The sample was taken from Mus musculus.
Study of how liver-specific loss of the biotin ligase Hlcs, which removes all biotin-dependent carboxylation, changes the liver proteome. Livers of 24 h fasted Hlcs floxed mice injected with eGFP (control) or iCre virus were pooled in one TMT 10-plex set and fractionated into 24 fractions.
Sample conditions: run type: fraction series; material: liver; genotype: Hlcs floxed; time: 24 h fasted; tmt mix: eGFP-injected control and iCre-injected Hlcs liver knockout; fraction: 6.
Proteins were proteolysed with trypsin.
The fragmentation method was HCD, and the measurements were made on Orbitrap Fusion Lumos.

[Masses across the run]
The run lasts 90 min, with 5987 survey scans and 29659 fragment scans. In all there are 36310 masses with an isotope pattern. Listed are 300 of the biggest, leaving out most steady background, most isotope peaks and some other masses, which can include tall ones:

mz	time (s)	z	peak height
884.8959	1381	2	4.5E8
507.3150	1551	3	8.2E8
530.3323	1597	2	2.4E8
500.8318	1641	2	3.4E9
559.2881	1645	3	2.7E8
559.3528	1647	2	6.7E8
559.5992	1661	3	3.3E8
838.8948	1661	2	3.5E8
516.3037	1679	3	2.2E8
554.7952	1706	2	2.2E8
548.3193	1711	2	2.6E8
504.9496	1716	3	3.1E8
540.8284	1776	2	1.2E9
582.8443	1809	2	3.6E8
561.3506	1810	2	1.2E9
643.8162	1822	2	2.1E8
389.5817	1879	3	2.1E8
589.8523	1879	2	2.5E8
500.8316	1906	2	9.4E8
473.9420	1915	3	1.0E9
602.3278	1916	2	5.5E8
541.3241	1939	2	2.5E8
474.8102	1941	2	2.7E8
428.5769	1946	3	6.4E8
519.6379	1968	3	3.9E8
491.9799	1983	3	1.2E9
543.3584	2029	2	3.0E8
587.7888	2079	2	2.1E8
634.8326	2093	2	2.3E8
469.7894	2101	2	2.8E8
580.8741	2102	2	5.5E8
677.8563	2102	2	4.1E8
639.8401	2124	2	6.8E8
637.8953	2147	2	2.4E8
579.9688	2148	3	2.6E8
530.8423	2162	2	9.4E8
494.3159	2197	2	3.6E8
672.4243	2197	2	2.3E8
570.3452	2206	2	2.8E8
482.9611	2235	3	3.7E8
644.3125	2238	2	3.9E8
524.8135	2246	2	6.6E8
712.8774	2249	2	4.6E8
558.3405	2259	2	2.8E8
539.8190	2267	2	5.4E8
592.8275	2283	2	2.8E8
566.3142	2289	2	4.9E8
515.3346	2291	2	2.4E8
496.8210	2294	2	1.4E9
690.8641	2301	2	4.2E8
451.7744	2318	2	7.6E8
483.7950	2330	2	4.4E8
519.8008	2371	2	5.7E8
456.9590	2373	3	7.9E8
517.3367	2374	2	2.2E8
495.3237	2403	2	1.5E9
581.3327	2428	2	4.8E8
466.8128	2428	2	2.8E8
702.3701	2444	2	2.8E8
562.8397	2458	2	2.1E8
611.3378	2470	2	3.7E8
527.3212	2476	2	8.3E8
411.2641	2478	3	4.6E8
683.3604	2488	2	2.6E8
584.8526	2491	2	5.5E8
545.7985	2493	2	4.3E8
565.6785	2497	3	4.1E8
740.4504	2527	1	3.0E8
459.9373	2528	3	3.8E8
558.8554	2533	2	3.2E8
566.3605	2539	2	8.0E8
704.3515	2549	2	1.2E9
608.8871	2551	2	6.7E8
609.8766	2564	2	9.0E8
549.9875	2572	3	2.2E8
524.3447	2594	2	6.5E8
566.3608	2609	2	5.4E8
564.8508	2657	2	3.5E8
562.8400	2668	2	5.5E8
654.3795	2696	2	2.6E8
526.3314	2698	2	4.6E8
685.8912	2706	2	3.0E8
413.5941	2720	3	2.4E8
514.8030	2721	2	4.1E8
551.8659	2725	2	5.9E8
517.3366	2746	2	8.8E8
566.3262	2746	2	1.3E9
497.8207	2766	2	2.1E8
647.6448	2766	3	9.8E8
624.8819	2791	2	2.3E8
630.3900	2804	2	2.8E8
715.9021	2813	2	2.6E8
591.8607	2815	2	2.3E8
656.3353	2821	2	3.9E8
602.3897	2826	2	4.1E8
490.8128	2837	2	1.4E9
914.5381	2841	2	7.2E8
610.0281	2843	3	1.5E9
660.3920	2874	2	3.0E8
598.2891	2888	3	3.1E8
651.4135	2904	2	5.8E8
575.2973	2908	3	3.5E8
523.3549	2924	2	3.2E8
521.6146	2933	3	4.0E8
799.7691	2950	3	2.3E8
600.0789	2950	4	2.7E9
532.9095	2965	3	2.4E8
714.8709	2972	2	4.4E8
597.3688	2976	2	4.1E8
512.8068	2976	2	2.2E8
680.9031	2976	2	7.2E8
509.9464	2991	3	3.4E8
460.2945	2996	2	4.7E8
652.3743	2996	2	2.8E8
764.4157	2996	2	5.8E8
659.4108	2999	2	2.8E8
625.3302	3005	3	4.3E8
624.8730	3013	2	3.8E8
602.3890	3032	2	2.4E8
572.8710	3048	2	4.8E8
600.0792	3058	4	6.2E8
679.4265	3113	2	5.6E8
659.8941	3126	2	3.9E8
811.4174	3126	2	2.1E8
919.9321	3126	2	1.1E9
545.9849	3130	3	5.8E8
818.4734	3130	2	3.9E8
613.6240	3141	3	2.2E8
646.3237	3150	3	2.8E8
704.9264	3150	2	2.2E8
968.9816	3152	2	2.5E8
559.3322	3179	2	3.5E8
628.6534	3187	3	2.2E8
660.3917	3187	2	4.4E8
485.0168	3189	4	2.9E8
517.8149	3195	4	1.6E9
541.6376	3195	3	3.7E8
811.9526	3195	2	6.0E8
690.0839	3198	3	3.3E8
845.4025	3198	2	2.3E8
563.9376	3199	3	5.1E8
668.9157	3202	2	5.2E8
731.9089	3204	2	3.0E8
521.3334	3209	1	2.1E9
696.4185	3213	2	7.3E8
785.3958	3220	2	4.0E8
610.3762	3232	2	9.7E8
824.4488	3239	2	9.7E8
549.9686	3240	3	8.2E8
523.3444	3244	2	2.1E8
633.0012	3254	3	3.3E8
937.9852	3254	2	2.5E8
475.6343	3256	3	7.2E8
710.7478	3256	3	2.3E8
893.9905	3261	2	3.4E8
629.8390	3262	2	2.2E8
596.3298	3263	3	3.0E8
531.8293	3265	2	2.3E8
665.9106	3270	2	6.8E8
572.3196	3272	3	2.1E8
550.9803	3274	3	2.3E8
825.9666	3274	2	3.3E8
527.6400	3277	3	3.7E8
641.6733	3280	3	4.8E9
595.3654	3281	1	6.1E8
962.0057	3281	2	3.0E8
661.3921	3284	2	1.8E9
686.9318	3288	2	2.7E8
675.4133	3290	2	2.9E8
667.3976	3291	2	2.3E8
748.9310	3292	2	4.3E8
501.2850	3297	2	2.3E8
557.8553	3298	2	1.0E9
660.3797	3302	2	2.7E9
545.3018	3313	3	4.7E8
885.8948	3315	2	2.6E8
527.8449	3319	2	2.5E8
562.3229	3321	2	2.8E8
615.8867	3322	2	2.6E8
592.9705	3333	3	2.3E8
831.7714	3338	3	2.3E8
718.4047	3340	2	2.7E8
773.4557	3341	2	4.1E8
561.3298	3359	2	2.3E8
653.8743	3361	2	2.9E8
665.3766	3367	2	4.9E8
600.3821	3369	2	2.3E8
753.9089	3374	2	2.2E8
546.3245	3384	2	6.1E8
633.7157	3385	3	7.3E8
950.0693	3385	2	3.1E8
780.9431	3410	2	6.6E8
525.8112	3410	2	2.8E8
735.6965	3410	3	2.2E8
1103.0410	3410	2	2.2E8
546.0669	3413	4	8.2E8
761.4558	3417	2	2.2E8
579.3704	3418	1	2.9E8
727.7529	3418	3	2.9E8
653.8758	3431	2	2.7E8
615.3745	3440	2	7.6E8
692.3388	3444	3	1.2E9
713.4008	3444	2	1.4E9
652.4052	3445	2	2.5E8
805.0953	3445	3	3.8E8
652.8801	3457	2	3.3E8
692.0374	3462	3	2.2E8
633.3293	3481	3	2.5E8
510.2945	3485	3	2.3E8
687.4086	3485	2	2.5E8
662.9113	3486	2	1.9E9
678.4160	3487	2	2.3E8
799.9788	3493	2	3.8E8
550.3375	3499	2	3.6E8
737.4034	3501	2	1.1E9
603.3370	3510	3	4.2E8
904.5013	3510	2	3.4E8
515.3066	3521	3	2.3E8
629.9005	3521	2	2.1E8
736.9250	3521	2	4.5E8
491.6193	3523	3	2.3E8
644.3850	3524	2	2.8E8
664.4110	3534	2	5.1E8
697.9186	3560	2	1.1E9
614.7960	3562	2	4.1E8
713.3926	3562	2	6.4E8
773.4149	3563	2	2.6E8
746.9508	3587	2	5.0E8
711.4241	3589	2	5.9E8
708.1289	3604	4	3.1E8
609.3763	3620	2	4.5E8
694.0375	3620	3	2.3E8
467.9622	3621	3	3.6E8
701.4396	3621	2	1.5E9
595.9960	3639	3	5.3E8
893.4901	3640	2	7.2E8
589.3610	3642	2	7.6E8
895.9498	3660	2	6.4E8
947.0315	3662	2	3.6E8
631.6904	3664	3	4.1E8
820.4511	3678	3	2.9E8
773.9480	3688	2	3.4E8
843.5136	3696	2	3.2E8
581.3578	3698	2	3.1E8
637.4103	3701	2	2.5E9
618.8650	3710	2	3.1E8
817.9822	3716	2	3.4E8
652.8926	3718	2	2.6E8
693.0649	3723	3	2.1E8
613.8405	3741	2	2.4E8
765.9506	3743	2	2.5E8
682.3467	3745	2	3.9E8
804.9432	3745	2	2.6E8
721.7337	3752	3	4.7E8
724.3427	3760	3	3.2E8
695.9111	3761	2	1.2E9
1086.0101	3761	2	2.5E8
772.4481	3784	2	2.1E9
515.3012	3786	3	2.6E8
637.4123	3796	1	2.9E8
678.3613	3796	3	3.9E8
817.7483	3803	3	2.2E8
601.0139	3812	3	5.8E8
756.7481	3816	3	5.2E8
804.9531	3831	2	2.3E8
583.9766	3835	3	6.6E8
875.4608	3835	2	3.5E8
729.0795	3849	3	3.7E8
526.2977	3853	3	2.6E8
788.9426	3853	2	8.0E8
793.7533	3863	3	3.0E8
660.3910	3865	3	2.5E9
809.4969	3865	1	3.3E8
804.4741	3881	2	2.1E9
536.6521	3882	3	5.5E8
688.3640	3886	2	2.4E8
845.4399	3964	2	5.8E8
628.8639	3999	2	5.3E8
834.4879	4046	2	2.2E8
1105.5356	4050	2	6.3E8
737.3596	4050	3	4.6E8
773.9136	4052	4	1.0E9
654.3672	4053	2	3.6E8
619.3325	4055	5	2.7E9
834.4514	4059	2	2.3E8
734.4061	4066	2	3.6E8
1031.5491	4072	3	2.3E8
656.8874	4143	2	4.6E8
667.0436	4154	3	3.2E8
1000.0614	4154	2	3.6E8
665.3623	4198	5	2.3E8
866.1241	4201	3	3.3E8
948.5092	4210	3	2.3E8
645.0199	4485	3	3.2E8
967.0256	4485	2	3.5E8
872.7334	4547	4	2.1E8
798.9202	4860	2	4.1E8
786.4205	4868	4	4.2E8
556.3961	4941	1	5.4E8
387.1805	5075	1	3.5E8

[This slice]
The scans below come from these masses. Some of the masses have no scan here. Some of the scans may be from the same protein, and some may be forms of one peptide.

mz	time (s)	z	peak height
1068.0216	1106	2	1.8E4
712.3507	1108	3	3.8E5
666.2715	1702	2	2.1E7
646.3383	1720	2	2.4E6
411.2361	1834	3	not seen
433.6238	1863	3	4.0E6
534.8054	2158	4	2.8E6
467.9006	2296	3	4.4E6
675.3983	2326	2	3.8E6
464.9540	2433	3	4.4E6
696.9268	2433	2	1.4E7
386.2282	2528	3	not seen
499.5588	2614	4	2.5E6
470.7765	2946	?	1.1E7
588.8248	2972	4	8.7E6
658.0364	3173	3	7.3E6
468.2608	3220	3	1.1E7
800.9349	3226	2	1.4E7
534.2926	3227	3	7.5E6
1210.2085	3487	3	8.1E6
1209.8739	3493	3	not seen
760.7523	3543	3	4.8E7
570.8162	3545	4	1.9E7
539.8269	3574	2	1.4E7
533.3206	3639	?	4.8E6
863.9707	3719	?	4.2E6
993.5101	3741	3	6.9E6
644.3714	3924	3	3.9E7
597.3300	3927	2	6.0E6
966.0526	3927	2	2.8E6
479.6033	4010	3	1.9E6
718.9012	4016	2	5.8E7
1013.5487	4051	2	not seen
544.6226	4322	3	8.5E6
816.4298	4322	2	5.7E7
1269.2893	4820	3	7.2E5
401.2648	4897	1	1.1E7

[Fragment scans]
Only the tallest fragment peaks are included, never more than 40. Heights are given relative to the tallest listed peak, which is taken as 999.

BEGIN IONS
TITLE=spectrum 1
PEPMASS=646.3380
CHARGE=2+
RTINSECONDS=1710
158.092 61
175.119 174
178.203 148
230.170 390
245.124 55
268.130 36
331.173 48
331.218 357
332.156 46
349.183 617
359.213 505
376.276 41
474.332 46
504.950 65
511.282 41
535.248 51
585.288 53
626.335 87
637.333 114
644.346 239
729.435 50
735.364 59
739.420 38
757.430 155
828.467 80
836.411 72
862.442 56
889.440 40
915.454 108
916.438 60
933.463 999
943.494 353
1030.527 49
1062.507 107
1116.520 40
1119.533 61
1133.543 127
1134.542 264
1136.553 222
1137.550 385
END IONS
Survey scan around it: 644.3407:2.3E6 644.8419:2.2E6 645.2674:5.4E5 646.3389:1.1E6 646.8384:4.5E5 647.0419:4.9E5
Ion assignments: y(1)-NH3 at 158.092, y(1) at 175.119, whole tag at 230.170, y(2)-NH3 at 245.124, y(5)++ at 268.130, y(3)-H2O at 331.173, a(1) at 331.218, y(3)-NH3 at 332.156, y(3) at 349.183, b(1) at 359.213, y(5) at 535.248, PTSIAD internal at 585.288, b(4)-H2O at 626.335, precursor-H2O++ at 637.333, b(4) at 644.346, a(5) at 729.435, y(7) at 735.364, b(5)-H2O at 739.420, b(5) at 757.430, b(6) at 828.467, y(8) at 836.411, y(9)-H2O at 915.454, y(9)-NH3 at 916.438, y(9) at 933.463, b(7) at 943.494, b(8) at 1030.527
Top candidate: [TMT6plex]-EPTSIADSSR
Estimated probability: 0.99
Protein: Palmitoyltransferase ZDHHC5 (Zdhhc5, Q8VDZ4)

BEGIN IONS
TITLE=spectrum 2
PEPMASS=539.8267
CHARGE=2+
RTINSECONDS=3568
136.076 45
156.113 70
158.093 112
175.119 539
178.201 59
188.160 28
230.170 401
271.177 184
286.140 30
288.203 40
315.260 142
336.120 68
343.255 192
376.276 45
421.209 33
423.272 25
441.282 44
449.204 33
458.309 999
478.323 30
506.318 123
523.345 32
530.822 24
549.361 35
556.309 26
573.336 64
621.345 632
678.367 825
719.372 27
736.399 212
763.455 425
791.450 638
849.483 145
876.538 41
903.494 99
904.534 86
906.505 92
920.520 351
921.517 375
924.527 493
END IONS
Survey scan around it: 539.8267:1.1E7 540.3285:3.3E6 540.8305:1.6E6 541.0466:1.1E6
Ion assignments: Y immonium at 136.076, y(1)-NH3 at 158.093, y(1) at 175.119, whole tag at 230.170, y(2)-NH3 at 271.177, DGL internal at 286.140, y(2) at 288.203, a(1) at 315.260, YDG internal at 336.120, b(1) at 343.255, y(4)-NH3 at 441.282, YDGL internal at 449.204, y(4) at 458.309, a(2) at 478.323, b(2) at 506.318, precursor-H2O++ at 530.822, y(5)-NH3 at 556.309, y(5) at 573.336, b(3) at 621.345, b(4) at 678.367, y(6)-NH3 at 719.372, y(6) at 736.399, a(5) at 763.455, b(5) at 791.450, a(6) at 876.538, b(6) at 904.534
Top candidate: [TMT6plex]-LYDGLLR
Estimated probability: 0.99
Protein: Glycogen [starch] synthase, liver (Gys2, Q8VCB3)

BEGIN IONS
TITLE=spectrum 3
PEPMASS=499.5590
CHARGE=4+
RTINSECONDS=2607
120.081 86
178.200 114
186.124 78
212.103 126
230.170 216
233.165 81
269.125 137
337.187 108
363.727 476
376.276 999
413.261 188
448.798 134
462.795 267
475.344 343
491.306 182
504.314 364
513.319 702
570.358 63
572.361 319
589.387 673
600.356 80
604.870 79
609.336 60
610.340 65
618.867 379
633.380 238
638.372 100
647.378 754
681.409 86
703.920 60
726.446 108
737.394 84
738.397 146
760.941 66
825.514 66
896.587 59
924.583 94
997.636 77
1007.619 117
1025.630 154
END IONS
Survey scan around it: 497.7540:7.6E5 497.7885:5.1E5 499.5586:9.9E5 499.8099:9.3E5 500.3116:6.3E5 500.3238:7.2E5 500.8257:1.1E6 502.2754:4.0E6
Ion assignments: PN internal at 212.103, whole tag at 230.170, PNG internal at 269.125, b(4)++ at 363.727, y(1) at 376.276, b(5)++ at 413.261, b(6)++ at 462.795, y(2) at 475.344, b(7)-H2O++ at 504.314, b(7)++ at 513.319, y(3)-NH3 at 572.361, y(3) at 589.387, b(9)++ at 618.867, b(10)-H2O++ at 638.372, b(10)++ at 647.378, b(11)++ at 703.920, b(4) at 726.446, b(12)++ at 760.941, b(5) at 825.514, a(6) at 896.587, b(6) at 924.583, a(7) at 997.636, b(7)-H2O at 1007.619, b(7) at 1025.630
Top candidate: RK[TMT6plex]PDVVTPNGLNVK[TMT6plex]
Estimated probability: 0.99
Protein: Glycogen [starch] synthase, liver (Gys2, Q8VCB3)

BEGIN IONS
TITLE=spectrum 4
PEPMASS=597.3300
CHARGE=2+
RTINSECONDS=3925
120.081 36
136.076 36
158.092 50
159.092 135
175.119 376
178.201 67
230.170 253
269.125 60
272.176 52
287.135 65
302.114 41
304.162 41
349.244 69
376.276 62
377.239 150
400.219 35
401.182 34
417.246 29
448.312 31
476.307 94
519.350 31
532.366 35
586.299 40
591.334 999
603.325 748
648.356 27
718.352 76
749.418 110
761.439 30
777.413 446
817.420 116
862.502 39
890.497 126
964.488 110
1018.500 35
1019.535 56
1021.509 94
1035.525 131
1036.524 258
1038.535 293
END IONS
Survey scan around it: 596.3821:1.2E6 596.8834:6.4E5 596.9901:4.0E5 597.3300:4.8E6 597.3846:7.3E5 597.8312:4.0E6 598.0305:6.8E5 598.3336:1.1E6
Ion assignments: F immonium at 120.081, y(1)-NH3 at 158.092, W immonium at 159.092, y(1) at 175.119, whole tag at 230.170, y(2)-NH3 at 287.135, DW internal at 302.114, y(2) at 304.162, a(1) at 349.244, b(1) at 377.239, y(3)-NH3 at 400.219, VDW internal at 401.182, y(3) at 417.246, a(2) at 448.312, b(2) at 476.307, y(4)-NH3 at 586.299, b(3) at 591.334, y(4) at 603.325, y(5) at 718.352, a(4) at 749.418, b(4) at 777.413, y(6) at 817.420, a(5) at 862.502, b(5) at 890.497, b(6) at 1019.535
Top candidate: [TMT6plex]-FVDWIER
Estimated probability: 0.99
Protein: Plasminogen (Plg, P20918)

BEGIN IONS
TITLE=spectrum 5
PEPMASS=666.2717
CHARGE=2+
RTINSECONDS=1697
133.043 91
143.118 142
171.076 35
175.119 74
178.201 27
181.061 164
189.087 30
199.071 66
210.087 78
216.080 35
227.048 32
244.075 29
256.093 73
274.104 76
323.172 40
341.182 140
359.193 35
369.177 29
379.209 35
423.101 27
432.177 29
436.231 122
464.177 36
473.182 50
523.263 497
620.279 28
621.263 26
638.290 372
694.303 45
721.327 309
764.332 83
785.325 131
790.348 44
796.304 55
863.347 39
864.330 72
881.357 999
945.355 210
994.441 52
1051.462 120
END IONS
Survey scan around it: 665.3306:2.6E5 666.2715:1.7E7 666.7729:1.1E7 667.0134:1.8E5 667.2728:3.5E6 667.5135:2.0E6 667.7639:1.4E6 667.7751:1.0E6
Ion assignments: C(cam) immonium at 133.043, y(1) at 175.119, a(2) at 189.087, b(2)-H2O at 199.071, b(3)-H2O at 256.093, b(3) at 274.104, b(4)-H2O at 369.177, y(3) at 379.209, C[Carbamidomethyl]M[Oxidation]D internal at 423.101, y(4) at 436.231, y(8)-H2O++ at 464.177, y(8)++ at 473.182, y(5) at 523.263, y(6)-H2O at 620.279, y(6)-NH3 at 621.263, y(6) at 638.290, y(7)-CH4SO at 721.327, y(7) at 785.325, y(8)-CH4SO at 881.357, y(8) at 945.355, y(9)-CH4SO at 994.441, y(10)-CH4SO at 1051.462
Top candidate: ESGIC[Carbamidomethyl]M[Oxidation]DSGGFR
Estimated probability: 0.99
Protein: Secernin-2 (Scrn2, Q8VCA8)

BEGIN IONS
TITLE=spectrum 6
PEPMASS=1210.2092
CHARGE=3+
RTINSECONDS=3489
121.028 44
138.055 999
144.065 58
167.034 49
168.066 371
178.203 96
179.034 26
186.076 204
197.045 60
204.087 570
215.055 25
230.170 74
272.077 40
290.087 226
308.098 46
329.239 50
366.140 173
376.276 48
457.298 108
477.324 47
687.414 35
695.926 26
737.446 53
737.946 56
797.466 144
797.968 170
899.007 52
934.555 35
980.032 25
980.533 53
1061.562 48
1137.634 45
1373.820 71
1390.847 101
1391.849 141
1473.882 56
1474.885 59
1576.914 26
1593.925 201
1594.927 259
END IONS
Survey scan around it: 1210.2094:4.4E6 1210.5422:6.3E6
Ion assignments: HexNAc fragment at 138.055, HexNAc fragment at 144.065, HexNAc-2H2O at 168.066, HexNAc-H2O at 186.076, HexNAc at 204.087, whole tag at 230.170, NeuGc-H2O at 290.087, NeuGc at 308.098, b(1) at 329.239, HexHexNAc at 366.140, y(1) at 376.276, b(2) at 457.298, y(2) at 477.324, Y0++ at 695.926, Y2++ at 899.007, y(6) at 934.555, Y3++ at 980.032, Y3++ iso1 at 980.533, Y0 at 1390.847, Y0 iso1 at 1391.849, Y1 at 1593.925, Y1 iso1 at 1594.927
Top candidate: [TMT6plex]-VQPFN[Glycan:HexNAc4Hex5NeuGc2]VTK[TMT6plex] with an M+1 precursor
Estimated probability: 0.90
Protein: Lysosome-associated membrane glycoprotein 2 (Lamp2, P17047)

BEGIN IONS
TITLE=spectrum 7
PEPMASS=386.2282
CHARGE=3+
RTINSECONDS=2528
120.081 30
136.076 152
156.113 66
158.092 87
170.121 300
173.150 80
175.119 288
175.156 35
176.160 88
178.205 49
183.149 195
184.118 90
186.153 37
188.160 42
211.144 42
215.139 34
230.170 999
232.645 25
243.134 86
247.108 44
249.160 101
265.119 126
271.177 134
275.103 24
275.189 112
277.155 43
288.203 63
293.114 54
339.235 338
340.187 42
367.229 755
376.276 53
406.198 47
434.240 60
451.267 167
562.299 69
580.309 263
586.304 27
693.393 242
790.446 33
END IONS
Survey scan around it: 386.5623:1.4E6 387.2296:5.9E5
Ion assignments: Y immonium at 136.076, y(1)-NH3 at 158.092, y(1) at 175.119, PL-CO internal at 183.149, b(1)++ at 184.118, PL internal at 211.144, LE-CO internal at 215.139, whole tag at 230.170, b(2)++ at 232.645, LE internal at 243.134, YL-CO internal at 249.160, EY-CO internal at 265.119, y(2)-NH3 at 271.177, EY-H2O internal at 275.103, YL internal at 277.155, y(2) at 288.203, EY internal at 293.114, a(1) at 339.235, PLE internal at 340.187, b(1) at 367.229, LEY internal at 406.198, y(3)-NH3 at 434.240, y(3) at 451.267, y(4)-H2O at 562.299, y(4) at 580.309, y(5) at 693.393, y(6) at 790.446
Top candidate: [TMT6plex]-HPLEYLR
Estimated probability: 0.99
Protein: Asparaginyl-tRNA synthetase (Nars2, Q8BGV0)

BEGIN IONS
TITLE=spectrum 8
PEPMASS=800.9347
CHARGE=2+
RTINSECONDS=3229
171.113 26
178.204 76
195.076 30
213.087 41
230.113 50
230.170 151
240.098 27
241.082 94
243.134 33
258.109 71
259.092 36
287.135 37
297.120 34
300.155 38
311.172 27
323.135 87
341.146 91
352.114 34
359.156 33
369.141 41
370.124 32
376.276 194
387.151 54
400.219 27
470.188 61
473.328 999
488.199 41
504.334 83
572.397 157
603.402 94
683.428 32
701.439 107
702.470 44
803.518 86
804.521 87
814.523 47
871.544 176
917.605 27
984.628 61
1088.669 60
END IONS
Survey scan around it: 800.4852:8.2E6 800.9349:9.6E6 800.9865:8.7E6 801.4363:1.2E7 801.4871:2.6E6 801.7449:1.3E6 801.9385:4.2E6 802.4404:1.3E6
Ion assignments: LG internal at 171.113, b(2)-H2O at 213.087, TQ internal at 230.113, whole tag at 230.170, QE-H2O internal at 240.098, EE-H2O internal at 241.082, EL internal at 243.134, QE internal at 258.109, EE internal at 259.092, ELG internal at 300.155, b(3)-H2O at 341.146, b(3) at 359.156, QEE-H2O internal at 369.141, y(1) at 376.276, QEE internal at 387.151, b(4)-H2O at 470.188, y(2) at 473.328, b(4) at 488.199, y(3) at 572.397, y(4)-H2O at 683.428, y(4) at 701.439, y(5) at 814.523, y(6) at 871.544, y(7) at 984.628
Top candidate: ETQEELGLEVPK[TMT6plex]
Estimated probability: 0.95
Protein: Mitochondrial coenzyme A diphosphatase NUDT8 (Nudt8, Q9CR24)

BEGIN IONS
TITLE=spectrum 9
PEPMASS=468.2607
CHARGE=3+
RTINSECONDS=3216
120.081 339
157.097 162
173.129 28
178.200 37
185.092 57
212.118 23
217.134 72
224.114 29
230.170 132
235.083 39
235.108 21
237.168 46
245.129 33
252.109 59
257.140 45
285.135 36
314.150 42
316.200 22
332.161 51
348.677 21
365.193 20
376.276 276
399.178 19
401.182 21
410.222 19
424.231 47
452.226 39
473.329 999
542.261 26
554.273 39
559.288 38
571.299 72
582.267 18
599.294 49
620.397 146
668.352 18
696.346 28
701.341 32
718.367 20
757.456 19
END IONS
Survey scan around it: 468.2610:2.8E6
Ion assignments: F immonium at 120.081, a(2) at 157.097, b(2) at 185.092, PF-CO internal at 217.134, NH-CO internal at 224.114, whole tag at 230.170, FS internal at 235.108, y(2)++ at 237.168, PF internal at 245.129, NH internal at 252.109, HF-CO internal at 257.140, HF internal at 285.135, b(3)-H2O at 314.150, b(3) at 332.161, LNH internal at 365.193, y(1) at 376.276, NHF internal at 399.178, b(4)-H2O at 401.182, SLNH internal at 452.226, y(2) at 473.329, PFSLN internal at 559.288, y(3) at 620.397, PFSLNH internal at 696.346, y(4) at 757.456
Top candidate: SPFSLNHFPK[TMT6plex]
Estimated probability: 0.99
Protein: Glycogen [starch] synthase, liver (Gys2, Q8VCB3)

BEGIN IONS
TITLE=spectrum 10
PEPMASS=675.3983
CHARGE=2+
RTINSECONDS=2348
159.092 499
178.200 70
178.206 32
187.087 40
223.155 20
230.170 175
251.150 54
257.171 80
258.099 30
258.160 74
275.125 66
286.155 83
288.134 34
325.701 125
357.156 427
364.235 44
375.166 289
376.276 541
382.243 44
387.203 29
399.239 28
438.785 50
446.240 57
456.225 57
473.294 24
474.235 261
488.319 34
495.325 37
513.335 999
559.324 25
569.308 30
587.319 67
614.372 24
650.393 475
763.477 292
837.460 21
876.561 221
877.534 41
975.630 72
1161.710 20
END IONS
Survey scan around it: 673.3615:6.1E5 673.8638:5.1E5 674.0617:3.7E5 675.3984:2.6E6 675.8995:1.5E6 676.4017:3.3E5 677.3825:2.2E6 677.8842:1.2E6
Ion assignments: W immonium at 159.092, LH-CO internal at 223.155, whole tag at 230.170, LH internal at 251.150, WV-CO internal at 258.160, HH internal at 275.125, WV internal at 286.155, TW internal at 288.134, b(3)-H2O at 357.156, ILH internal at 364.235, b(3) at 375.166, y(1) at 376.276, y(4)++ at 382.243, TWV internal at 387.203, WVI internal at 399.239, y(5)++ at 438.785, a(4) at 446.240, b(4)-H2O at 456.225, b(4) at 474.235, y(6)++ at 488.319, y(2)-H2O at 495.325, y(2) at 513.335, a(5) at 559.324, b(5)-H2O at 569.308, b(5) at 587.319, y(3) at 650.393, y(4) at 763.477, b(7) at 837.460, y(5) at 876.561, y(6) at 975.630, y(7) at 1161.710
Top candidate: STWVILHHK[TMT6plex]
Estimated probability: 0.99
Protein: Cytochrome b5 (Cyb5a, P56395)

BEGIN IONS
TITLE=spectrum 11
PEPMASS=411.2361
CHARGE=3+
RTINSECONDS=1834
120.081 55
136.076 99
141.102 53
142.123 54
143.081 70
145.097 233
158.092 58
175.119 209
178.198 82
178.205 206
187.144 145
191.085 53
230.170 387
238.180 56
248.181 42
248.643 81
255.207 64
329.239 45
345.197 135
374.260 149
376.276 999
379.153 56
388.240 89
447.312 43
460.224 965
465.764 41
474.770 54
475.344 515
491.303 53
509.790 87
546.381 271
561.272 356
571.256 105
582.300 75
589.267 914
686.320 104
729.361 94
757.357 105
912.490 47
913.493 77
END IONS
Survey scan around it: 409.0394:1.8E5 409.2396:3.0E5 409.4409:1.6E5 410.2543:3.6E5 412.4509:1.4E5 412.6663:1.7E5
Ion assignments: whole tag at 230.170, b(1) at 345.197, y(1) at 376.276, b(2) at 460.224, y(2) at 475.344, y(3) at 546.381, a(3) at 561.272, b(3)-H2O at 571.256, b(3) at 589.267, b(4) at 686.320, a(5) at 729.361, b(5) at 757.357
Top candidate: [TMT6plex]-DDEPAVK[TMT6plex]
Estimated probability: 0.99
Protein: Quinone oxidoreductase-like protein 1 (Cryzl1, Q921W4)

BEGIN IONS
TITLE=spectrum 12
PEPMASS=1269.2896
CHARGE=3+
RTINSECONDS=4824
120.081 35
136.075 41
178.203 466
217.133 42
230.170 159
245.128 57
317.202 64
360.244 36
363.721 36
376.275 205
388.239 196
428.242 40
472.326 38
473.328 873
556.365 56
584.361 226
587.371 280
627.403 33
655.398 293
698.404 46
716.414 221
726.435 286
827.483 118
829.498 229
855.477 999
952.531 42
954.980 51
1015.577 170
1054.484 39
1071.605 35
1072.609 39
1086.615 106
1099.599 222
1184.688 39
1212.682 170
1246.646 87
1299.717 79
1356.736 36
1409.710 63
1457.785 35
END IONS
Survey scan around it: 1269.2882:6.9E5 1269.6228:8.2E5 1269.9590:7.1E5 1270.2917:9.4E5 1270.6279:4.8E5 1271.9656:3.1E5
Ion assignments: F immonium at 120.081, Y immonium at 136.075, PF-CO internal at 217.133, whole tag at 230.170, PF internal at 245.128, b(1) at 317.202, a(2) at 360.244, y(1) at 376.275, b(2) at 388.239, y(2) at 473.328, a(4) at 556.365, b(4) at 584.361, y(3) at 587.371, a(5) at 627.403, b(5) at 655.398, y(4)-H2O at 698.404, y(4) at 716.414, b(6) at 726.435, a(7) at 827.483, y(5) at 829.498, b(7) at 855.477, b(8) at 952.531, y(6) at 1015.577, a(9) at 1071.605, a(9) iso1 at 1072.609, y(7) at 1086.615, b(9) at 1099.599, a(10) at 1184.688, b(10) at 1212.682, y(8) at 1246.646, b(11) at 1299.717, b(12) at 1356.736, y(9) at 1409.710, b(13) at 1457.785
Top candidate: [TMT6plex]-SAPVAAEPFLSGTSSNYVEEMYC[Carbamidomethyl]AWLENPK[TMT6plex]
Estimated probability: 0.99
Protein: 2-oxoglutarate dehydrogenase complex component E1 (Ogdh, Q60597)

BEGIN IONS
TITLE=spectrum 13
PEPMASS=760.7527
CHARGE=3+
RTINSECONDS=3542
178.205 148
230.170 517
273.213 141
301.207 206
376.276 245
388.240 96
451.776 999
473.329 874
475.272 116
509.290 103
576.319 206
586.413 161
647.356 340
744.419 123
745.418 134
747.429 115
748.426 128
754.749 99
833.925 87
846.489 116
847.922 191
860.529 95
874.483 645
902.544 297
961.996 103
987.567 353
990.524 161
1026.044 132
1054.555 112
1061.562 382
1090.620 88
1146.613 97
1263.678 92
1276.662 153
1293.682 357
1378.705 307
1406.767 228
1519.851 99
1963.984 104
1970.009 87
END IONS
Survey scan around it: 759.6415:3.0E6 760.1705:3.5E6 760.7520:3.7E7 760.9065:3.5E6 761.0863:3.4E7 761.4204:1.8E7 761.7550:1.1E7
Ion assignments: whole tag at 230.170, a(1) at 273.213, b(1) at 301.207, y(1) at 376.276, b(2) at 388.240, y(5)++ at 451.776, y(2) at 473.329, b(3) at 475.272, y(6)++ at 509.290, b(4) at 576.319, y(3) at 586.413, b(5) at 647.356, precursor-H2O+++ at 754.749, a(7) at 846.489, b(13)++ at 847.922, b(7) at 874.483, y(5) at 902.544, b(8) at 987.567, y(15)++ at 990.524, y(7) at 1146.613, b(10) at 1263.678, y(8)-NH3 at 1276.662, y(8) at 1293.682, b(11) at 1378.705, y(9) at 1406.767, y(10) at 1519.851
Top candidate: [TMT6plex]-ASSTANLIFEDC[Carbamidomethyl]RIPK[TMT6plex]
Estimated probability: 0.99
Protein: Short-chain specific acyl-CoA dehydrogenase, mitochondrial (Acads, Q07417)

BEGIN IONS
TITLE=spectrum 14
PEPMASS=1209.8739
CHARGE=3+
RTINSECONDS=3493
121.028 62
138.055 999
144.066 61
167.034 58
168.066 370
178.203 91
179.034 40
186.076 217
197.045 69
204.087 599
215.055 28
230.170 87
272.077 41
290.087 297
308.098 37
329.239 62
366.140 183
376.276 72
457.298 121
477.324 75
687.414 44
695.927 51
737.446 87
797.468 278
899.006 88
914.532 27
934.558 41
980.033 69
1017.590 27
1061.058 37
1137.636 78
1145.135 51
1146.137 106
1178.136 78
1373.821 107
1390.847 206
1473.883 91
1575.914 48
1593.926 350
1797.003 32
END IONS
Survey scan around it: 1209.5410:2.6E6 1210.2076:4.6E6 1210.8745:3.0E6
Ion assignments: HexNAc fragment at 138.055, HexNAc fragment at 144.066, HexNAc-2H2O at 168.066, HexNAc-H2O at 186.076, HexNAc at 204.087, whole tag at 230.170, NeuGc-H2O at 290.087, NeuGc at 308.098, b(1) at 329.239, HexHexNAc at 366.140, y(1) at 376.276, b(2) at 457.298, y(2) at 477.324, Y0++ at 695.927, Y1++ at 797.468, Y2++ at 899.006, b(6) at 914.532, y(6) at 934.558, Y3++ at 980.033, Y4++ at 1061.058, Y0 at 1390.847, Y1 at 1593.926, Y2 at 1797.003
Top candidate: [TMT6plex]-VQPFN[Glycan:HexNAc4Hex5NeuGc2]VTK[TMT6plex]
Estimated probability: 0.90
Protein: Lysosome-associated membrane glycoprotein 2 (Lamp2, P17047)

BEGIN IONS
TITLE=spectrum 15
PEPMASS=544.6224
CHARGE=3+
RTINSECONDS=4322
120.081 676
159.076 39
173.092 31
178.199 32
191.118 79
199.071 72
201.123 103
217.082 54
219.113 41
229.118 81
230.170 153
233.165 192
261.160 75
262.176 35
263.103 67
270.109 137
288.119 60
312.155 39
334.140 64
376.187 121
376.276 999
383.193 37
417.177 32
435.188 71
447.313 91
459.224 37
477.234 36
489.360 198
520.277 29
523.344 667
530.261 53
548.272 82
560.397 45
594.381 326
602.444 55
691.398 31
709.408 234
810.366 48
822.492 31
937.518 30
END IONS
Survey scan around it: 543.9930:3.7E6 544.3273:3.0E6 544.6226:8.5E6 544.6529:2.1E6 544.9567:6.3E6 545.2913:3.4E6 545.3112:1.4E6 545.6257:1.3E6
Ion assignments: F immonium at 120.081, TA internal at 173.092, AF-CO internal at 191.118, DT-H2O internal at 199.071, LD-CO internal at 201.123, DT internal at 217.082, AF internal at 219.113, LD internal at 229.118, whole tag at 230.170, a(2) at 233.165, b(2) at 261.160, y(2)++ at 262.176, FD internal at 263.103, DTA-H2O internal at 270.109, DTA internal at 288.119, AFD internal at 334.140, b(3) at 376.187, y(1) at 376.276, DTAF internal at 435.188, b(4)-H2O at 459.224, b(4) at 477.234, a(5) at 520.277, y(2) at 523.344, b(5)-H2O at 530.261, b(5) at 548.272, y(3) at 594.381, y(4)-H2O at 691.398, y(4) at 709.408, b(7) at 810.366, y(5) at 822.492, y(6) at 937.518
Top candidate: FLDTAFDLDAFK[TMT6plex]
Estimated probability: 0.99
Protein: 2-oxoglutarate dehydrogenase complex component E1 (Ogdh, Q60597)

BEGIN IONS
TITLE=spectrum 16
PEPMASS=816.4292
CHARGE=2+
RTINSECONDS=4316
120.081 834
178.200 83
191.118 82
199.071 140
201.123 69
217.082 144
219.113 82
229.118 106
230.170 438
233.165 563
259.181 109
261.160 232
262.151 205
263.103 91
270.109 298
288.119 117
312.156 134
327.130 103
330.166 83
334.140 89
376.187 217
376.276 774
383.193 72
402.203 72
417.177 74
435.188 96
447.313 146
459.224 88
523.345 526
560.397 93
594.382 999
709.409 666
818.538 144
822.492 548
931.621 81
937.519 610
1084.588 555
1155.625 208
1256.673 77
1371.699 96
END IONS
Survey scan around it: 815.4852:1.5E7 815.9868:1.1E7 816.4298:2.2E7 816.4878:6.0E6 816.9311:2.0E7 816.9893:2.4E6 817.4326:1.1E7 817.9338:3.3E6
The same neutral mass as scan 15, in a different charge state and at about the same time. The peaks in common include scan 15's b(2), b(3), y(1), y(2), y(3), y(4), y(5) and y(6).
Ion assignments: F immonium at 120.081, AF-CO internal at 191.118, DT-H2O internal at 199.071, LD-CO internal at 201.123, DT internal at 217.082, AF internal at 219.113, LD internal at 229.118, whole tag at 230.170, a(2) at 233.165, b(2) at 261.160, FD internal at 263.103, DTA-H2O internal at 270.109, DTA internal at 288.119, LDT-H2O internal at 312.156, LDT internal at 330.166, AFD internal at 334.140, b(3) at 376.187, y(1) at 376.276, DTAF internal at 435.188, b(4)-H2O at 459.224, y(2) at 523.345, y(3) at 594.382, y(4) at 709.409, y(5) at 822.492, y(6) at 937.519, y(7) at 1084.588, y(8) at 1155.625, y(9) at 1256.673, y(10) at 1371.699
Top candidate: FLDTAFDLDAFK[TMT6plex]
Estimated probability: 0.99
Protein: 2-oxoglutarate dehydrogenase complex component E1 (Ogdh, Q60597)

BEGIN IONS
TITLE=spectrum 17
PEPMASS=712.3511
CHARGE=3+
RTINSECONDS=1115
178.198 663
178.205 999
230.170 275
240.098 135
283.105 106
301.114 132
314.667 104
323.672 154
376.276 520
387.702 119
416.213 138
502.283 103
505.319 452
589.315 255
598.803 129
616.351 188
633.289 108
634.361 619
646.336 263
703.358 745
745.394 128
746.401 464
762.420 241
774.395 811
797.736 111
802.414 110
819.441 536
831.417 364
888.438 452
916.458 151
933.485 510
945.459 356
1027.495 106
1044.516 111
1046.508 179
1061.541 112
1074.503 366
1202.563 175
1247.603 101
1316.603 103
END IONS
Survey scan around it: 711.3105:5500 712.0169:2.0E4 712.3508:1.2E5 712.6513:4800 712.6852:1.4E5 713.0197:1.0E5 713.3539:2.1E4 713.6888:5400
Ion assignments: whole tag at 230.170, GGGE internal at 301.114, y(1) at 376.276, b(4) at 502.283, y(2) at 505.319, b(5) at 589.315, y(3)-H2O at 616.351, y(3) at 634.361, b(6) at 646.336, b(7) at 703.358, y(4)-NH3 at 745.394, a(8) at 746.401, y(4) at 762.420, b(8) at 774.395, y(5)-NH3 at 802.414, y(5) at 819.441, b(9) at 831.417, b(10) at 888.438, y(6)-NH3 at 916.458, y(6) at 933.485, b(11) at 945.459, y(7)-NH3 at 1044.516, a(12) at 1046.508, y(7) at 1061.541, b(12) at 1074.503, b(13) at 1202.563, y(9) at 1247.603, b(14) at 1316.603
Top candidate: [TMT6plex]-SAGGSGGAGGGEQNGQEEK[TMT6plex]
Estimated probability: 0.99
Protein: Mothers against decapentaplegic homolog 2 (Smad2, Q62432)

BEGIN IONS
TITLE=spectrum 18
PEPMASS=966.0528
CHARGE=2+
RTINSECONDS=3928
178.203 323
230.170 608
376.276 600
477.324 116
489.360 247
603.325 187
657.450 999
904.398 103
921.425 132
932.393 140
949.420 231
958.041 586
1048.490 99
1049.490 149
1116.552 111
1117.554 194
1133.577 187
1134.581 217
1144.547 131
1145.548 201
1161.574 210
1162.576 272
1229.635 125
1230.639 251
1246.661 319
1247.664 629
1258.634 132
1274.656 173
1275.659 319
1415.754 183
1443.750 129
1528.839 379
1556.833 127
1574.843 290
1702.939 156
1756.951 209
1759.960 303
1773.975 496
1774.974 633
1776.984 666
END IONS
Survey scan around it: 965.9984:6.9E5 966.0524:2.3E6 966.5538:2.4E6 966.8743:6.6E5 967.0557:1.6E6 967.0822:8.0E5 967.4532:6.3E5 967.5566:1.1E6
Ion assignments: whole tag at 230.170, y(1) at 376.276, y(2) at 489.360, b(5) at 603.325, y(4) at 657.450, a(8) at 921.425, b(8)-NH3 at 932.393, b(8) at 949.420, b(9) at 1048.490, a(10) at 1133.577, a(10) iso1 at 1134.581, b(10)-NH3 at 1144.547, b(10) at 1161.574, b(10) iso1 at 1162.576, a(11) at 1246.661, b(11) at 1274.656
Top candidate: RFGLEGC[Carbamidomethyl]EVLIPALK[TMT6plex]
Estimated probability: 0.99
Protein: 2-oxoglutarate dehydrogenase complex component E1 (Ogdh, Q60597)

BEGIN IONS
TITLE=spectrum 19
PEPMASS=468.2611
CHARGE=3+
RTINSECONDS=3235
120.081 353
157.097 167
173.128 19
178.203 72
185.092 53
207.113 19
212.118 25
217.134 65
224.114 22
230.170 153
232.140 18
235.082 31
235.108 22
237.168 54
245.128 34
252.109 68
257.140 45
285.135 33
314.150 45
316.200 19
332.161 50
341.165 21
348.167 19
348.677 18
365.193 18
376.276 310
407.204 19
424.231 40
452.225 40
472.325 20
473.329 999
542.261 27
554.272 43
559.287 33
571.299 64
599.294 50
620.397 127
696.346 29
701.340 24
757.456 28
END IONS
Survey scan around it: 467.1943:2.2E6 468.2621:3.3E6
The same precursor as scan 9 and at about the same time. Shared peaks include that scan's b(2), b(3), y(1), y(2), y(2)++, y(3) and y(4).
Ion assignments: F immonium at 120.081, a(2) at 157.097, b(2) at 185.092, FS-CO internal at 207.113, PF-CO internal at 217.134, NH-CO internal at 224.114, whole tag at 230.170, FS internal at 235.108, y(2)++ at 237.168, PF internal at 245.128, NH internal at 252.109, HF-CO internal at 257.140, HF internal at 285.135, b(3)-H2O at 314.150, b(3) at 332.161, LNH internal at 365.193, y(1) at 376.276, SLNH internal at 452.225, y(2) at 473.329, PFSLN internal at 559.287, y(3) at 620.397, PFSLNH internal at 696.346, y(4) at 757.456
Top candidate: SPFSLNHFPK[TMT6plex]
Estimated probability: 0.99
Protein: Glycogen [starch] synthase, liver (Gys2, Q8VCB3)

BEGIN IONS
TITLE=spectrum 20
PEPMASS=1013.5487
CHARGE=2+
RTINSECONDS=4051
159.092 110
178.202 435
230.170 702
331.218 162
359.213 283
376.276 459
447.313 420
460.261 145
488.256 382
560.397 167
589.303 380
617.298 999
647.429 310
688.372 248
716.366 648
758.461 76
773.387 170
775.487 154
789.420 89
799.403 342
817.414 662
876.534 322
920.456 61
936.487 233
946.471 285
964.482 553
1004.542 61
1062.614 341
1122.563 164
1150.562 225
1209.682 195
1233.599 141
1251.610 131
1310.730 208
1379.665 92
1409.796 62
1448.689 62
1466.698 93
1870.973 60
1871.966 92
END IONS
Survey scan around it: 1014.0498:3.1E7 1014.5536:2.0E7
Ion assignments: W immonium at 159.092, whole tag at 230.170, a(1) at 331.218, b(1) at 359.213, y(1) at 376.276, y(2) at 447.313, a(2) at 460.261, b(2) at 488.256, y(3) at 560.397, a(3) at 589.303, b(3) at 617.298, y(4) at 647.429, a(4) at 688.372, b(4) at 716.366, y(5)-NH3 at 758.461, y(5) at 775.487, a(5) at 789.420, b(5)-H2O at 799.403, b(5) at 817.414, y(6) at 876.534, a(6) at 936.487, b(6)-H2O at 946.471, b(6) at 964.482, precursor-H2O++ at 1004.542, y(7) at 1062.614, a(7) at 1122.563, b(7) at 1150.562, y(8) at 1209.682, b(8)-H2O at 1233.599, b(8) at 1251.610, y(9) at 1310.730, b(9) at 1379.665, y(10) at 1409.796, b(10)-H2O at 1448.689, b(10) at 1466.698
Top candidate: [TMT6plex]-EEEVTFWTQSLAK[TMT6plex]
Estimated probability: 0.99
Protein: Carboxylesterase 1F (Ces1f, Q91WU0)

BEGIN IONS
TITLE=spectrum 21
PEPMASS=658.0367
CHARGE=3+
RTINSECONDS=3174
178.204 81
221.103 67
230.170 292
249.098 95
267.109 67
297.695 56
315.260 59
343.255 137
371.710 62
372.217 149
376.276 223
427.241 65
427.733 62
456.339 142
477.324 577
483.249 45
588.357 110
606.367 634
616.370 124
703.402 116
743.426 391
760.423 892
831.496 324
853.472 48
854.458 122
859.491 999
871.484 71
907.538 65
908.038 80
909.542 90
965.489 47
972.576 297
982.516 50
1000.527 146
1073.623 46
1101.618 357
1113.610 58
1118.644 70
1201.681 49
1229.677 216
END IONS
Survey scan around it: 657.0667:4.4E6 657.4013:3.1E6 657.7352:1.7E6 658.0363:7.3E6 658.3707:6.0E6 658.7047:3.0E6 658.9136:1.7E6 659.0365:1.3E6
Ion assignments: whole tag at 230.170, HE-H2O internal at 249.098, HE internal at 267.109, a(1) at 315.260, b(1) at 343.255, y(4)++ at 372.217, y(1) at 376.276, y(5)-H2O++ at 427.241, y(5)-NH3++ at 427.733, b(2) at 456.339, y(2) at 477.324, y(3)-H2O at 588.357, y(3) at 606.367, b(3) at 616.370, b(4) at 703.402, y(4) at 743.426, b(5) at 760.423, a(6) at 831.496, y(5)-H2O at 853.472, y(5)-NH3 at 854.458, b(6) at 859.491, y(5) at 871.484, b(7) at 972.576, y(6)-H2O at 982.516, y(6) at 1000.527, a(8) at 1073.623, b(8) at 1101.618, y(7) at 1113.610, a(9) at 1201.681, b(9) at 1229.677
Top candidate: [TMT6plex]-LLC[Carbamidomethyl]SGVIEQHETK[TMT6plex]
Estimated probability: 0.99
Protein: Succinyl-CoA:glutarate CoA-transferase (Sugct, Q7TNE1)

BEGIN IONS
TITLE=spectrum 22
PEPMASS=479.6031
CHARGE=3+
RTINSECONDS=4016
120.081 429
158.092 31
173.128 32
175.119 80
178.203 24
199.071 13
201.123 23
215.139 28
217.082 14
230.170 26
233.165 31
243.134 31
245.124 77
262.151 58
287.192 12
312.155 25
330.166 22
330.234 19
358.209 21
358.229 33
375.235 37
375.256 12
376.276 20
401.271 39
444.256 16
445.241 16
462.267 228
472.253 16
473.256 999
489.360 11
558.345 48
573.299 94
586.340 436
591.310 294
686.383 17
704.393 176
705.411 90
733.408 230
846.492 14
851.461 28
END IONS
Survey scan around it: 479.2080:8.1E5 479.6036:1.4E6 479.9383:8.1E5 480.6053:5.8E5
Ion assignments: F immonium at 120.081, y(1)-NH3 at 158.092, SL-CO internal at 173.128, y(1) at 175.119, ES-H2O internal at 199.071, SL internal at 201.123, LE-CO internal at 215.139, ES internal at 217.082, whole tag at 230.170, LE internal at 243.134, y(2)-NH3 at 245.124, y(2) at 262.151, b(1) at 287.192, LES-H2O internal at 312.155, LES internal at 330.166, a(2) at 330.234, y(3)-NH3 at 358.209, b(2) at 358.229, y(3) at 375.235, y(4)-H2O at 444.256, y(4)-NH3 at 445.241, y(4) at 462.267, b(3) at 473.256, a(4) at 558.345, y(5)-H2O at 573.299, b(4) at 586.340, y(5) at 591.310, y(6)-H2O at 686.383, y(6) at 704.393, a(5) at 705.411, b(5) at 733.408, b(6) at 846.492, y(7) at 851.461
Top candidate: [TMT6plex]-GADIFLESLSR
Estimated probability: 0.99
Protein: Glycogen [starch] synthase, liver (Gys2, Q8VCB3)

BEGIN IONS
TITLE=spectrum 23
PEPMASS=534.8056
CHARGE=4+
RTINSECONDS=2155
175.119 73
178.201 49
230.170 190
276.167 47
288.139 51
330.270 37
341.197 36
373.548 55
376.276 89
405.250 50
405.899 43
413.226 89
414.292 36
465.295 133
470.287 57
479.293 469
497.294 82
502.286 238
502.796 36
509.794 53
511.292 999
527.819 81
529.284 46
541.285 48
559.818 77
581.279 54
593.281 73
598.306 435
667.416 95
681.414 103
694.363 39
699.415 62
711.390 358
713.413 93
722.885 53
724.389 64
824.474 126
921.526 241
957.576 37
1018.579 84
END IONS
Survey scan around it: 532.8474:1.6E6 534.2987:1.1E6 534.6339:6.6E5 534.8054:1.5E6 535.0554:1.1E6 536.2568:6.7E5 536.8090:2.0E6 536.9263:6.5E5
Ion assignments: y(1) at 175.119, whole tag at 230.170, y(2) at 276.167, PPPL internal at 405.250, y(3) at 413.226, b(5)-H2O++ at 502.286, y(9)++ at 509.794, b(5)++ at 511.292, b(3)-CH4SO at 529.284, y(4) at 541.285, b(6)++ at 559.818, y(5)-NH3 at 581.279, b(3) at 593.281, y(5) at 598.306, y(6)-NH3 at 694.363, y(6) at 711.390, b(9)++ at 713.413, y(7) at 824.474, y(8) at 921.526, b(5)-CH4SO at 957.576, y(9) at 1018.579
Top candidate: [TMT6plex]-M[Oxidation]SEAK[TMT6plex]PPPLLGQHTR
Estimated probability: 0.99
Protein: Succinyl-CoA:glutarate CoA-transferase (Sugct, Q7TNE1)

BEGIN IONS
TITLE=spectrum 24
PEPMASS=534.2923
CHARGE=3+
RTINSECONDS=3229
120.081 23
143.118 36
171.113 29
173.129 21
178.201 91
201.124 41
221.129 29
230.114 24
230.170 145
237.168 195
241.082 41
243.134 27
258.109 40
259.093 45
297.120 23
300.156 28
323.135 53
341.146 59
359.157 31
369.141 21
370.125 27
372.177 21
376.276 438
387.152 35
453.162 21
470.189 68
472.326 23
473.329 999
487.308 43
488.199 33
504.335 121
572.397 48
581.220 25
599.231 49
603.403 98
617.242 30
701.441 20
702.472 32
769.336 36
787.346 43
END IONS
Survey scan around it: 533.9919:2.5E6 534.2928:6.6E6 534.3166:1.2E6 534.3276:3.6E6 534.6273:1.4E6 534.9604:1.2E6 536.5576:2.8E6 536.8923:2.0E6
Same neutral mass as scan 8, in a different charge state and at about the same time. The peaks in common include that scan's b(3), b(4), y(1), y(2), y(3) and y(4).
Ion assignments: LG-CO internal at 143.118, LG internal at 171.113, TQ internal at 230.114, whole tag at 230.170, y(2)++ at 237.168, EE-H2O internal at 241.082, EL internal at 243.134, QE internal at 258.109, EE internal at 259.093, ELG internal at 300.156, b(3)-H2O at 341.146, b(3) at 359.157, QEE-H2O internal at 369.141, EEL internal at 372.177, y(1) at 376.276, QEE internal at 387.152, b(4)-H2O at 470.189, y(2) at 473.329, b(4) at 488.199, y(3) at 572.397, b(5)-H2O at 599.231, b(5) at 617.242, y(4) at 701.441, b(7)-H2O at 769.336, b(7) at 787.346
Top candidate: ETQEELGLEVPK[TMT6plex]
Estimated probability: 0.95
Protein: Mitochondrial coenzyme A diphosphatase NUDT8 (Nudt8, Q9CR24)

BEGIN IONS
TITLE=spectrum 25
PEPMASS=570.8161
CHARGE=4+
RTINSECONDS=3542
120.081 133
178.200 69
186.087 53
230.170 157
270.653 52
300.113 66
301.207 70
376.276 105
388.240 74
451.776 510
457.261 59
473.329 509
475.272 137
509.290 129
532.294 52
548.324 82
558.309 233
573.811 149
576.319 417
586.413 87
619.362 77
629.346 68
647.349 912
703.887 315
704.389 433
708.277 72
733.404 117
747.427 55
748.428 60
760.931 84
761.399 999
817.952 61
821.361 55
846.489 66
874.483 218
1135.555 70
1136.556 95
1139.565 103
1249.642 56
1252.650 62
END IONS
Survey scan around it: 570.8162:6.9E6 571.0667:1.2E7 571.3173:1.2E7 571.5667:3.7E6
Same neutral mass as scan 13, at another charge and at about the same time. Shared peaks include that scan's b(3), b(4), b(7), y(1), y(2), y(3), y(5)++ and y(6)++.
Ion assignments: F immonium at 120.081, AN internal at 186.087, whole tag at 230.170, b(1) at 301.207, y(1) at 376.276, b(2) at 388.240, y(5)++ at 451.776, b(3)-H2O at 457.261, y(2) at 473.329, b(3) at 475.272, y(6)++ at 509.290, a(4) at 548.324, b(4)-H2O at 558.309, y(7)++ at 573.811, b(4) at 576.319, y(3) at 586.413, b(5)-H2O at 629.346, y(9)++ at 703.887, y(9)++ iso1 at 704.389, a(6) at 733.404, b(6) at 761.399, a(7) at 846.489, b(7) at 874.483
Top candidate: [TMT6plex]-ASSTANLIFEDC[Carbamidomethyl]RIPK[TMT6plex]
Estimated probability: 0.99
Protein: Short-chain specific acyl-CoA dehydrogenase, mitochondrial (Acads, Q07417)

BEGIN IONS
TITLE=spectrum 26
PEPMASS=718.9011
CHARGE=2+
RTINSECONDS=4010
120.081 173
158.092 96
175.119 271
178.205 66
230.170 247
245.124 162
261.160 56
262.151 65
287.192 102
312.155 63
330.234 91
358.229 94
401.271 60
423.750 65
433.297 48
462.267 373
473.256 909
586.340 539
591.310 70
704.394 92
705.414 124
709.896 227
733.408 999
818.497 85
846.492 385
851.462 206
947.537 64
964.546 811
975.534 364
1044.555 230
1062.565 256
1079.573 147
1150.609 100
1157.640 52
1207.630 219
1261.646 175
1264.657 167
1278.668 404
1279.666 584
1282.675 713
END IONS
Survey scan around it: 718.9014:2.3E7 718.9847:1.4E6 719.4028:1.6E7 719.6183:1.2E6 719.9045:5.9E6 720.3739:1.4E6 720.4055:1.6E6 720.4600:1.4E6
Same neutral mass as scan 22, in a different charge state and at about the same time. The peaks in common include scan 22's b(5), b(6), y(1), y(2), y(4), y(5), y(6) and y(7).
Ion assignments: F immonium at 120.081, y(1)-NH3 at 158.092, y(1) at 175.119, whole tag at 230.170, y(2)-NH3 at 245.124, IF internal at 261.160, y(2) at 262.151, b(1) at 287.192, a(2) at 330.234, b(2) at 358.229, y(4) at 462.267, b(3) at 473.256, b(4) at 586.340, y(5) at 591.310, y(6) at 704.394, a(5) at 705.414, precursor-H2O++ at 709.896, b(5) at 733.408, a(6) at 818.497, b(6) at 846.492, y(7) at 851.462, a(7) at 947.537, y(8) at 964.546, b(7) at 975.534, b(8)-H2O at 1044.555, b(8) at 1062.565, y(9) at 1079.573, y(10) at 1150.609, b(9)-H2O at 1157.640
Top candidate: [TMT6plex]-GADIFLESLSR
Estimated probability: 0.99
Protein: Glycogen [starch] synthase, liver (Gys2, Q8VCB3)

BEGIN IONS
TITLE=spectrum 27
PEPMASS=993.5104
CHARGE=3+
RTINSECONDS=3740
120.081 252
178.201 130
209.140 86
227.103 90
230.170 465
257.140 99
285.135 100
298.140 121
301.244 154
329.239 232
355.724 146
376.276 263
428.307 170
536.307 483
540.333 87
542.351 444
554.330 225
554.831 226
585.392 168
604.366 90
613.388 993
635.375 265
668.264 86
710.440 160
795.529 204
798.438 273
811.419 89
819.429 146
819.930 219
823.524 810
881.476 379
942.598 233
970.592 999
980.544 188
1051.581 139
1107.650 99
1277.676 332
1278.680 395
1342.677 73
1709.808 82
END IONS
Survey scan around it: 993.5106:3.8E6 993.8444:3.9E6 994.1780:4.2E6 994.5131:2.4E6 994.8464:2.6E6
Ion assignments: F immonium at 120.081, PE internal at 227.103, whole tag at 230.170, FH-CO internal at 257.140, FH internal at 285.135, PEA internal at 298.140, a(1) at 301.244, b(1) at 329.239, y(1) at 376.276, b(2) at 428.307, y(2) at 536.307, b(3) at 542.351, b(8)++ at 554.330, b(8)++ iso1 at 554.831, a(4) at 585.392, b(4) at 613.388, y(3) at 635.375, b(5) at 710.440, a(6) at 795.529, y(4) at 798.438, b(13)++ at 819.429, b(13)++ iso1 at 819.930, b(6) at 823.524, y(5)-CH4SO at 881.476, a(7) at 942.598, b(7) at 970.592, y(6)-CH4SO at 980.544, y(7)-CH4SO at 1051.581, b(8) at 1107.650, y(9)-CH4SO at 1277.676, y(9)-CH4SO iso1 at 1278.680
Top candidate: [TMT6plex]-VVNAPIFHVNSDDPEAVM[Oxidation]YVC[Carbamidomethyl]K[TMT6plex]
Estimated probability: 0.99
Protein: 2-oxoglutarate dehydrogenase complex component E1 (Ogdh, Q60597)

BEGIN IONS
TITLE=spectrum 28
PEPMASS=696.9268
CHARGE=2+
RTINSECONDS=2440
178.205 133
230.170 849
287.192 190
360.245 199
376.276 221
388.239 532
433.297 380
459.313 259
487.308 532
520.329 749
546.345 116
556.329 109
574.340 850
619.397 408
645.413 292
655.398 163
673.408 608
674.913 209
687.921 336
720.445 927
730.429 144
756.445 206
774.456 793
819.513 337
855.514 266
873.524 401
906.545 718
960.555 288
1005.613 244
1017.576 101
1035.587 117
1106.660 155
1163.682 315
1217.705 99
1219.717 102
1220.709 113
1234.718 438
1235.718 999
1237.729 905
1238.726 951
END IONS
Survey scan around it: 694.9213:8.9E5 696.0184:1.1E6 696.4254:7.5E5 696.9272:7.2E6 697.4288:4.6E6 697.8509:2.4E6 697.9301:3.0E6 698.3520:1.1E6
Ion assignments: whole tag at 230.170, b(1) at 287.192, a(2) at 360.245, y(1) at 376.276, b(2) at 388.239, y(2) at 433.297, a(3) at 459.313, b(3) at 487.308, y(3) at 520.329, a(4) at 546.345, b(4)-H2O at 556.329, b(4) at 574.340, y(4) at 619.397, a(5) at 645.413, b(5)-H2O at 655.398, b(5) at 673.408, precursor-H2O++ at 687.921, y(5) at 720.445, b(6)-H2O at 756.445, b(6) at 774.456, y(6) at 819.513, b(7)-H2O at 855.514, b(7) at 873.524, y(7) at 906.545, b(8) at 960.555, y(8) at 1005.613, b(9) at 1017.576, y(9) at 1106.660
Top candidate: [TMT6plex]-GTVSVTVSGK[TMT6plex]
Estimated probability: 0.99
Protein: Plasminogen (Plg, P20918)

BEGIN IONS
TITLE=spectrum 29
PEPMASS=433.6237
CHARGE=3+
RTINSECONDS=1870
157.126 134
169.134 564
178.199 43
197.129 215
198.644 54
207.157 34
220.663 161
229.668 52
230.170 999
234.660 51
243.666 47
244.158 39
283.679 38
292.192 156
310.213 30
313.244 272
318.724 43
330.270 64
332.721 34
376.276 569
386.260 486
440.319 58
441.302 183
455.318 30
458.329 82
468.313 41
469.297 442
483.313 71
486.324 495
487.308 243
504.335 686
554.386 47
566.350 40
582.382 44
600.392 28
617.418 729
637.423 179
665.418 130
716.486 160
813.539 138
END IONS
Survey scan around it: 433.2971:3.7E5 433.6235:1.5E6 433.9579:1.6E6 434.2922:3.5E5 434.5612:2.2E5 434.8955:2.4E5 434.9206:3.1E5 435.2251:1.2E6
Ion assignments: PV-CO internal at 169.134, PV internal at 197.129, whole tag at 230.170, b(2)-H2O++ at 234.660, b(2)++ at 243.666, y(2)-NH3++ at 244.158, b(3)-NH3++ at 283.679, b(3)++ at 292.192, PVL internal at 310.213, b(4)-H2O++ at 332.721, y(1) at 376.276, K[TMT6plex]P internal at 455.318, a(2) at 458.329, b(2)-H2O at 468.313, b(2)-NH3 at 469.297, b(2) at 486.324, y(2)-NH3 at 487.308, y(2) at 504.335, K[TMT6plex]PV internal at 554.386, b(3)-NH3 at 566.350, y(3)-NH3 at 600.392, y(3) at 617.418, b(4)-NH3 at 665.418, y(4) at 716.486, y(5) at 813.539
Top candidate: QK[TMT6plex]PVLQK[TMT6plex]
Estimated probability: 0.99
Protein: 2-oxoglutarate dehydrogenase complex component E1 (Ogdh, Q60597)

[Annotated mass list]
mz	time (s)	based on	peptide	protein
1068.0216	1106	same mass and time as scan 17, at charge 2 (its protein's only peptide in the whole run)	[TMT6plex]-SAGGSGGAGGGEQNGQEEK[TMT6plex]	Smad2 (rests on one peptide)
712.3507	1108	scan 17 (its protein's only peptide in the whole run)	[TMT6plex]-SAGGSGGAGGGEQNGQEEK[TMT6plex]	Smad2 (rests on one peptide)
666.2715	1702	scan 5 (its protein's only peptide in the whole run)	ESGIC[Carbamidomethyl]M[Oxidation]DSGGFR	Scrn2 (rests on one peptide)
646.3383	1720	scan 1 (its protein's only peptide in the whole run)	[TMT6plex]-EPTSIADSSR	Zdhhc5 (rests on one peptide)
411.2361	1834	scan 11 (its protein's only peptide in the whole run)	[TMT6plex]-DDEPAVK[TMT6plex]	Cryzl1 (rests on one peptide)
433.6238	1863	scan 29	QK[TMT6plex]PVLQK[TMT6plex]	Ogdh
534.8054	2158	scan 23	[TMT6plex]-M[Oxidation]SEAK[TMT6plex]PPPLLGQHTR	Sugct
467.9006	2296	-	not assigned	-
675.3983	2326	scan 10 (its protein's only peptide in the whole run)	STWVILHHK[TMT6plex]	Cyb5a (rests on one peptide)
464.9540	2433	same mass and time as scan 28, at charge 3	[TMT6plex]-GTVSVTVSGK[TMT6plex]	Plg
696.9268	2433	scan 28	[TMT6plex]-GTVSVTVSGK[TMT6plex]	Plg
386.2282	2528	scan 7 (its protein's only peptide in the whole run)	[TMT6plex]-HPLEYLR	Nars2 (rests on one peptide)
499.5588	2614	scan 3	RK[TMT6plex]PDVVTPNGLNVK[TMT6plex]	Gys2
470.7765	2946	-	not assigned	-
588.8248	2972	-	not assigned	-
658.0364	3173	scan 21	[TMT6plex]-LLC[Carbamidomethyl]SGVIEQHETK[TMT6plex]	Sugct
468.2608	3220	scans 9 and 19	SPFSLNHFPK[TMT6plex]	Gys2
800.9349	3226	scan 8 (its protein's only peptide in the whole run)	ETQEELGLEVPK[TMT6plex]	Nudt8 (rests on one peptide)
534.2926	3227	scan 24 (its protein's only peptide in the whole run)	ETQEELGLEVPK[TMT6plex]	Nudt8 (rests on one peptide)
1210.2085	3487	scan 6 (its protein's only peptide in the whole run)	[TMT6plex]-VQPFN[Glycan:HexNAc4Hex5NeuGc2]VTK[TMT6plex] with an M+1 precursor	Lamp2 (rests on one peptide)
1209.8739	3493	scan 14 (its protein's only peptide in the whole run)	[TMT6plex]-VQPFN[Glycan:HexNAc4Hex5NeuGc2]VTK[TMT6plex]	Lamp2 (rests on one peptide)
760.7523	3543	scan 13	[TMT6plex]-ASSTANLIFEDC[Carbamidomethyl]RIPK[TMT6plex]	Acads
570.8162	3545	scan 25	[TMT6plex]-ASSTANLIFEDC[Carbamidomethyl]RIPK[TMT6plex]	Acads
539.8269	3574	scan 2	[TMT6plex]-LYDGLLR	Gys2
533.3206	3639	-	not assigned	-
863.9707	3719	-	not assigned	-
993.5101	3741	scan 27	[TMT6plex]-VVNAPIFHVNSDDPEAVM[Oxidation]YVC[Carbamidomethyl]K[TMT6plex]	Ogdh
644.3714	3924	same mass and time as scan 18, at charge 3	RFGLEGC[Carbamidomethyl]EVLIPALK[TMT6plex]	Ogdh
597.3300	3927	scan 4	[TMT6plex]-FVDWIER	Plg
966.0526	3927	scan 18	RFGLEGC[Carbamidomethyl]EVLIPALK[TMT6plex]	Ogdh
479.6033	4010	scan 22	[TMT6plex]-GADIFLESLSR	Gys2
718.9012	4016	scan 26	[TMT6plex]-GADIFLESLSR	Gys2
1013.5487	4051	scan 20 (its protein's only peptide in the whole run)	[TMT6plex]-EEEVTFWTQSLAK[TMT6plex]	Ces1f (rests on one peptide)
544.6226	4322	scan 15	FLDTAFDLDAFK[TMT6plex]	Ogdh
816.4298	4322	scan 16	FLDTAFDLDAFK[TMT6plex]	Ogdh
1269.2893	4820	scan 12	[TMT6plex]-SAPVAAEPFLSGTSSNYVEEMYC[Carbamidomethyl]AWLENPK[TMT6plex]	Ogdh
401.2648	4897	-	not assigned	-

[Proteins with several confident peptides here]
- Scans 2, 3, 9, 19, 22 and 26: 4 peptides of Glycogen [starch] synthase, liver (Gys2, Q8VCB3). These scans cover residues 272-285, 338-348, 404-410 and 684-693 of its 704 residues.
- Scans 4 and 28: 2 peptides of Plasminogen (Plg, P20918). These scans cover residues 285-294 and 801-807 of its 812 residues.
- Scans 12, 15, 16, 18, 27 and 29: 5 peptides of 2-oxoglutarate dehydrogenase complex component E1 (Ogdh, Q60597). These scans cover residues 41-70, 277-291, 467-488, 533-539 and 1009-1020 of its 1023 residues.
- Scans 21 and 23: 2 peptides of Succinyl-CoA:glutarate CoA-transferase (Sugct, Q7TNE1). These scans cover residues 393-407 and 424-436 of its 436 residues.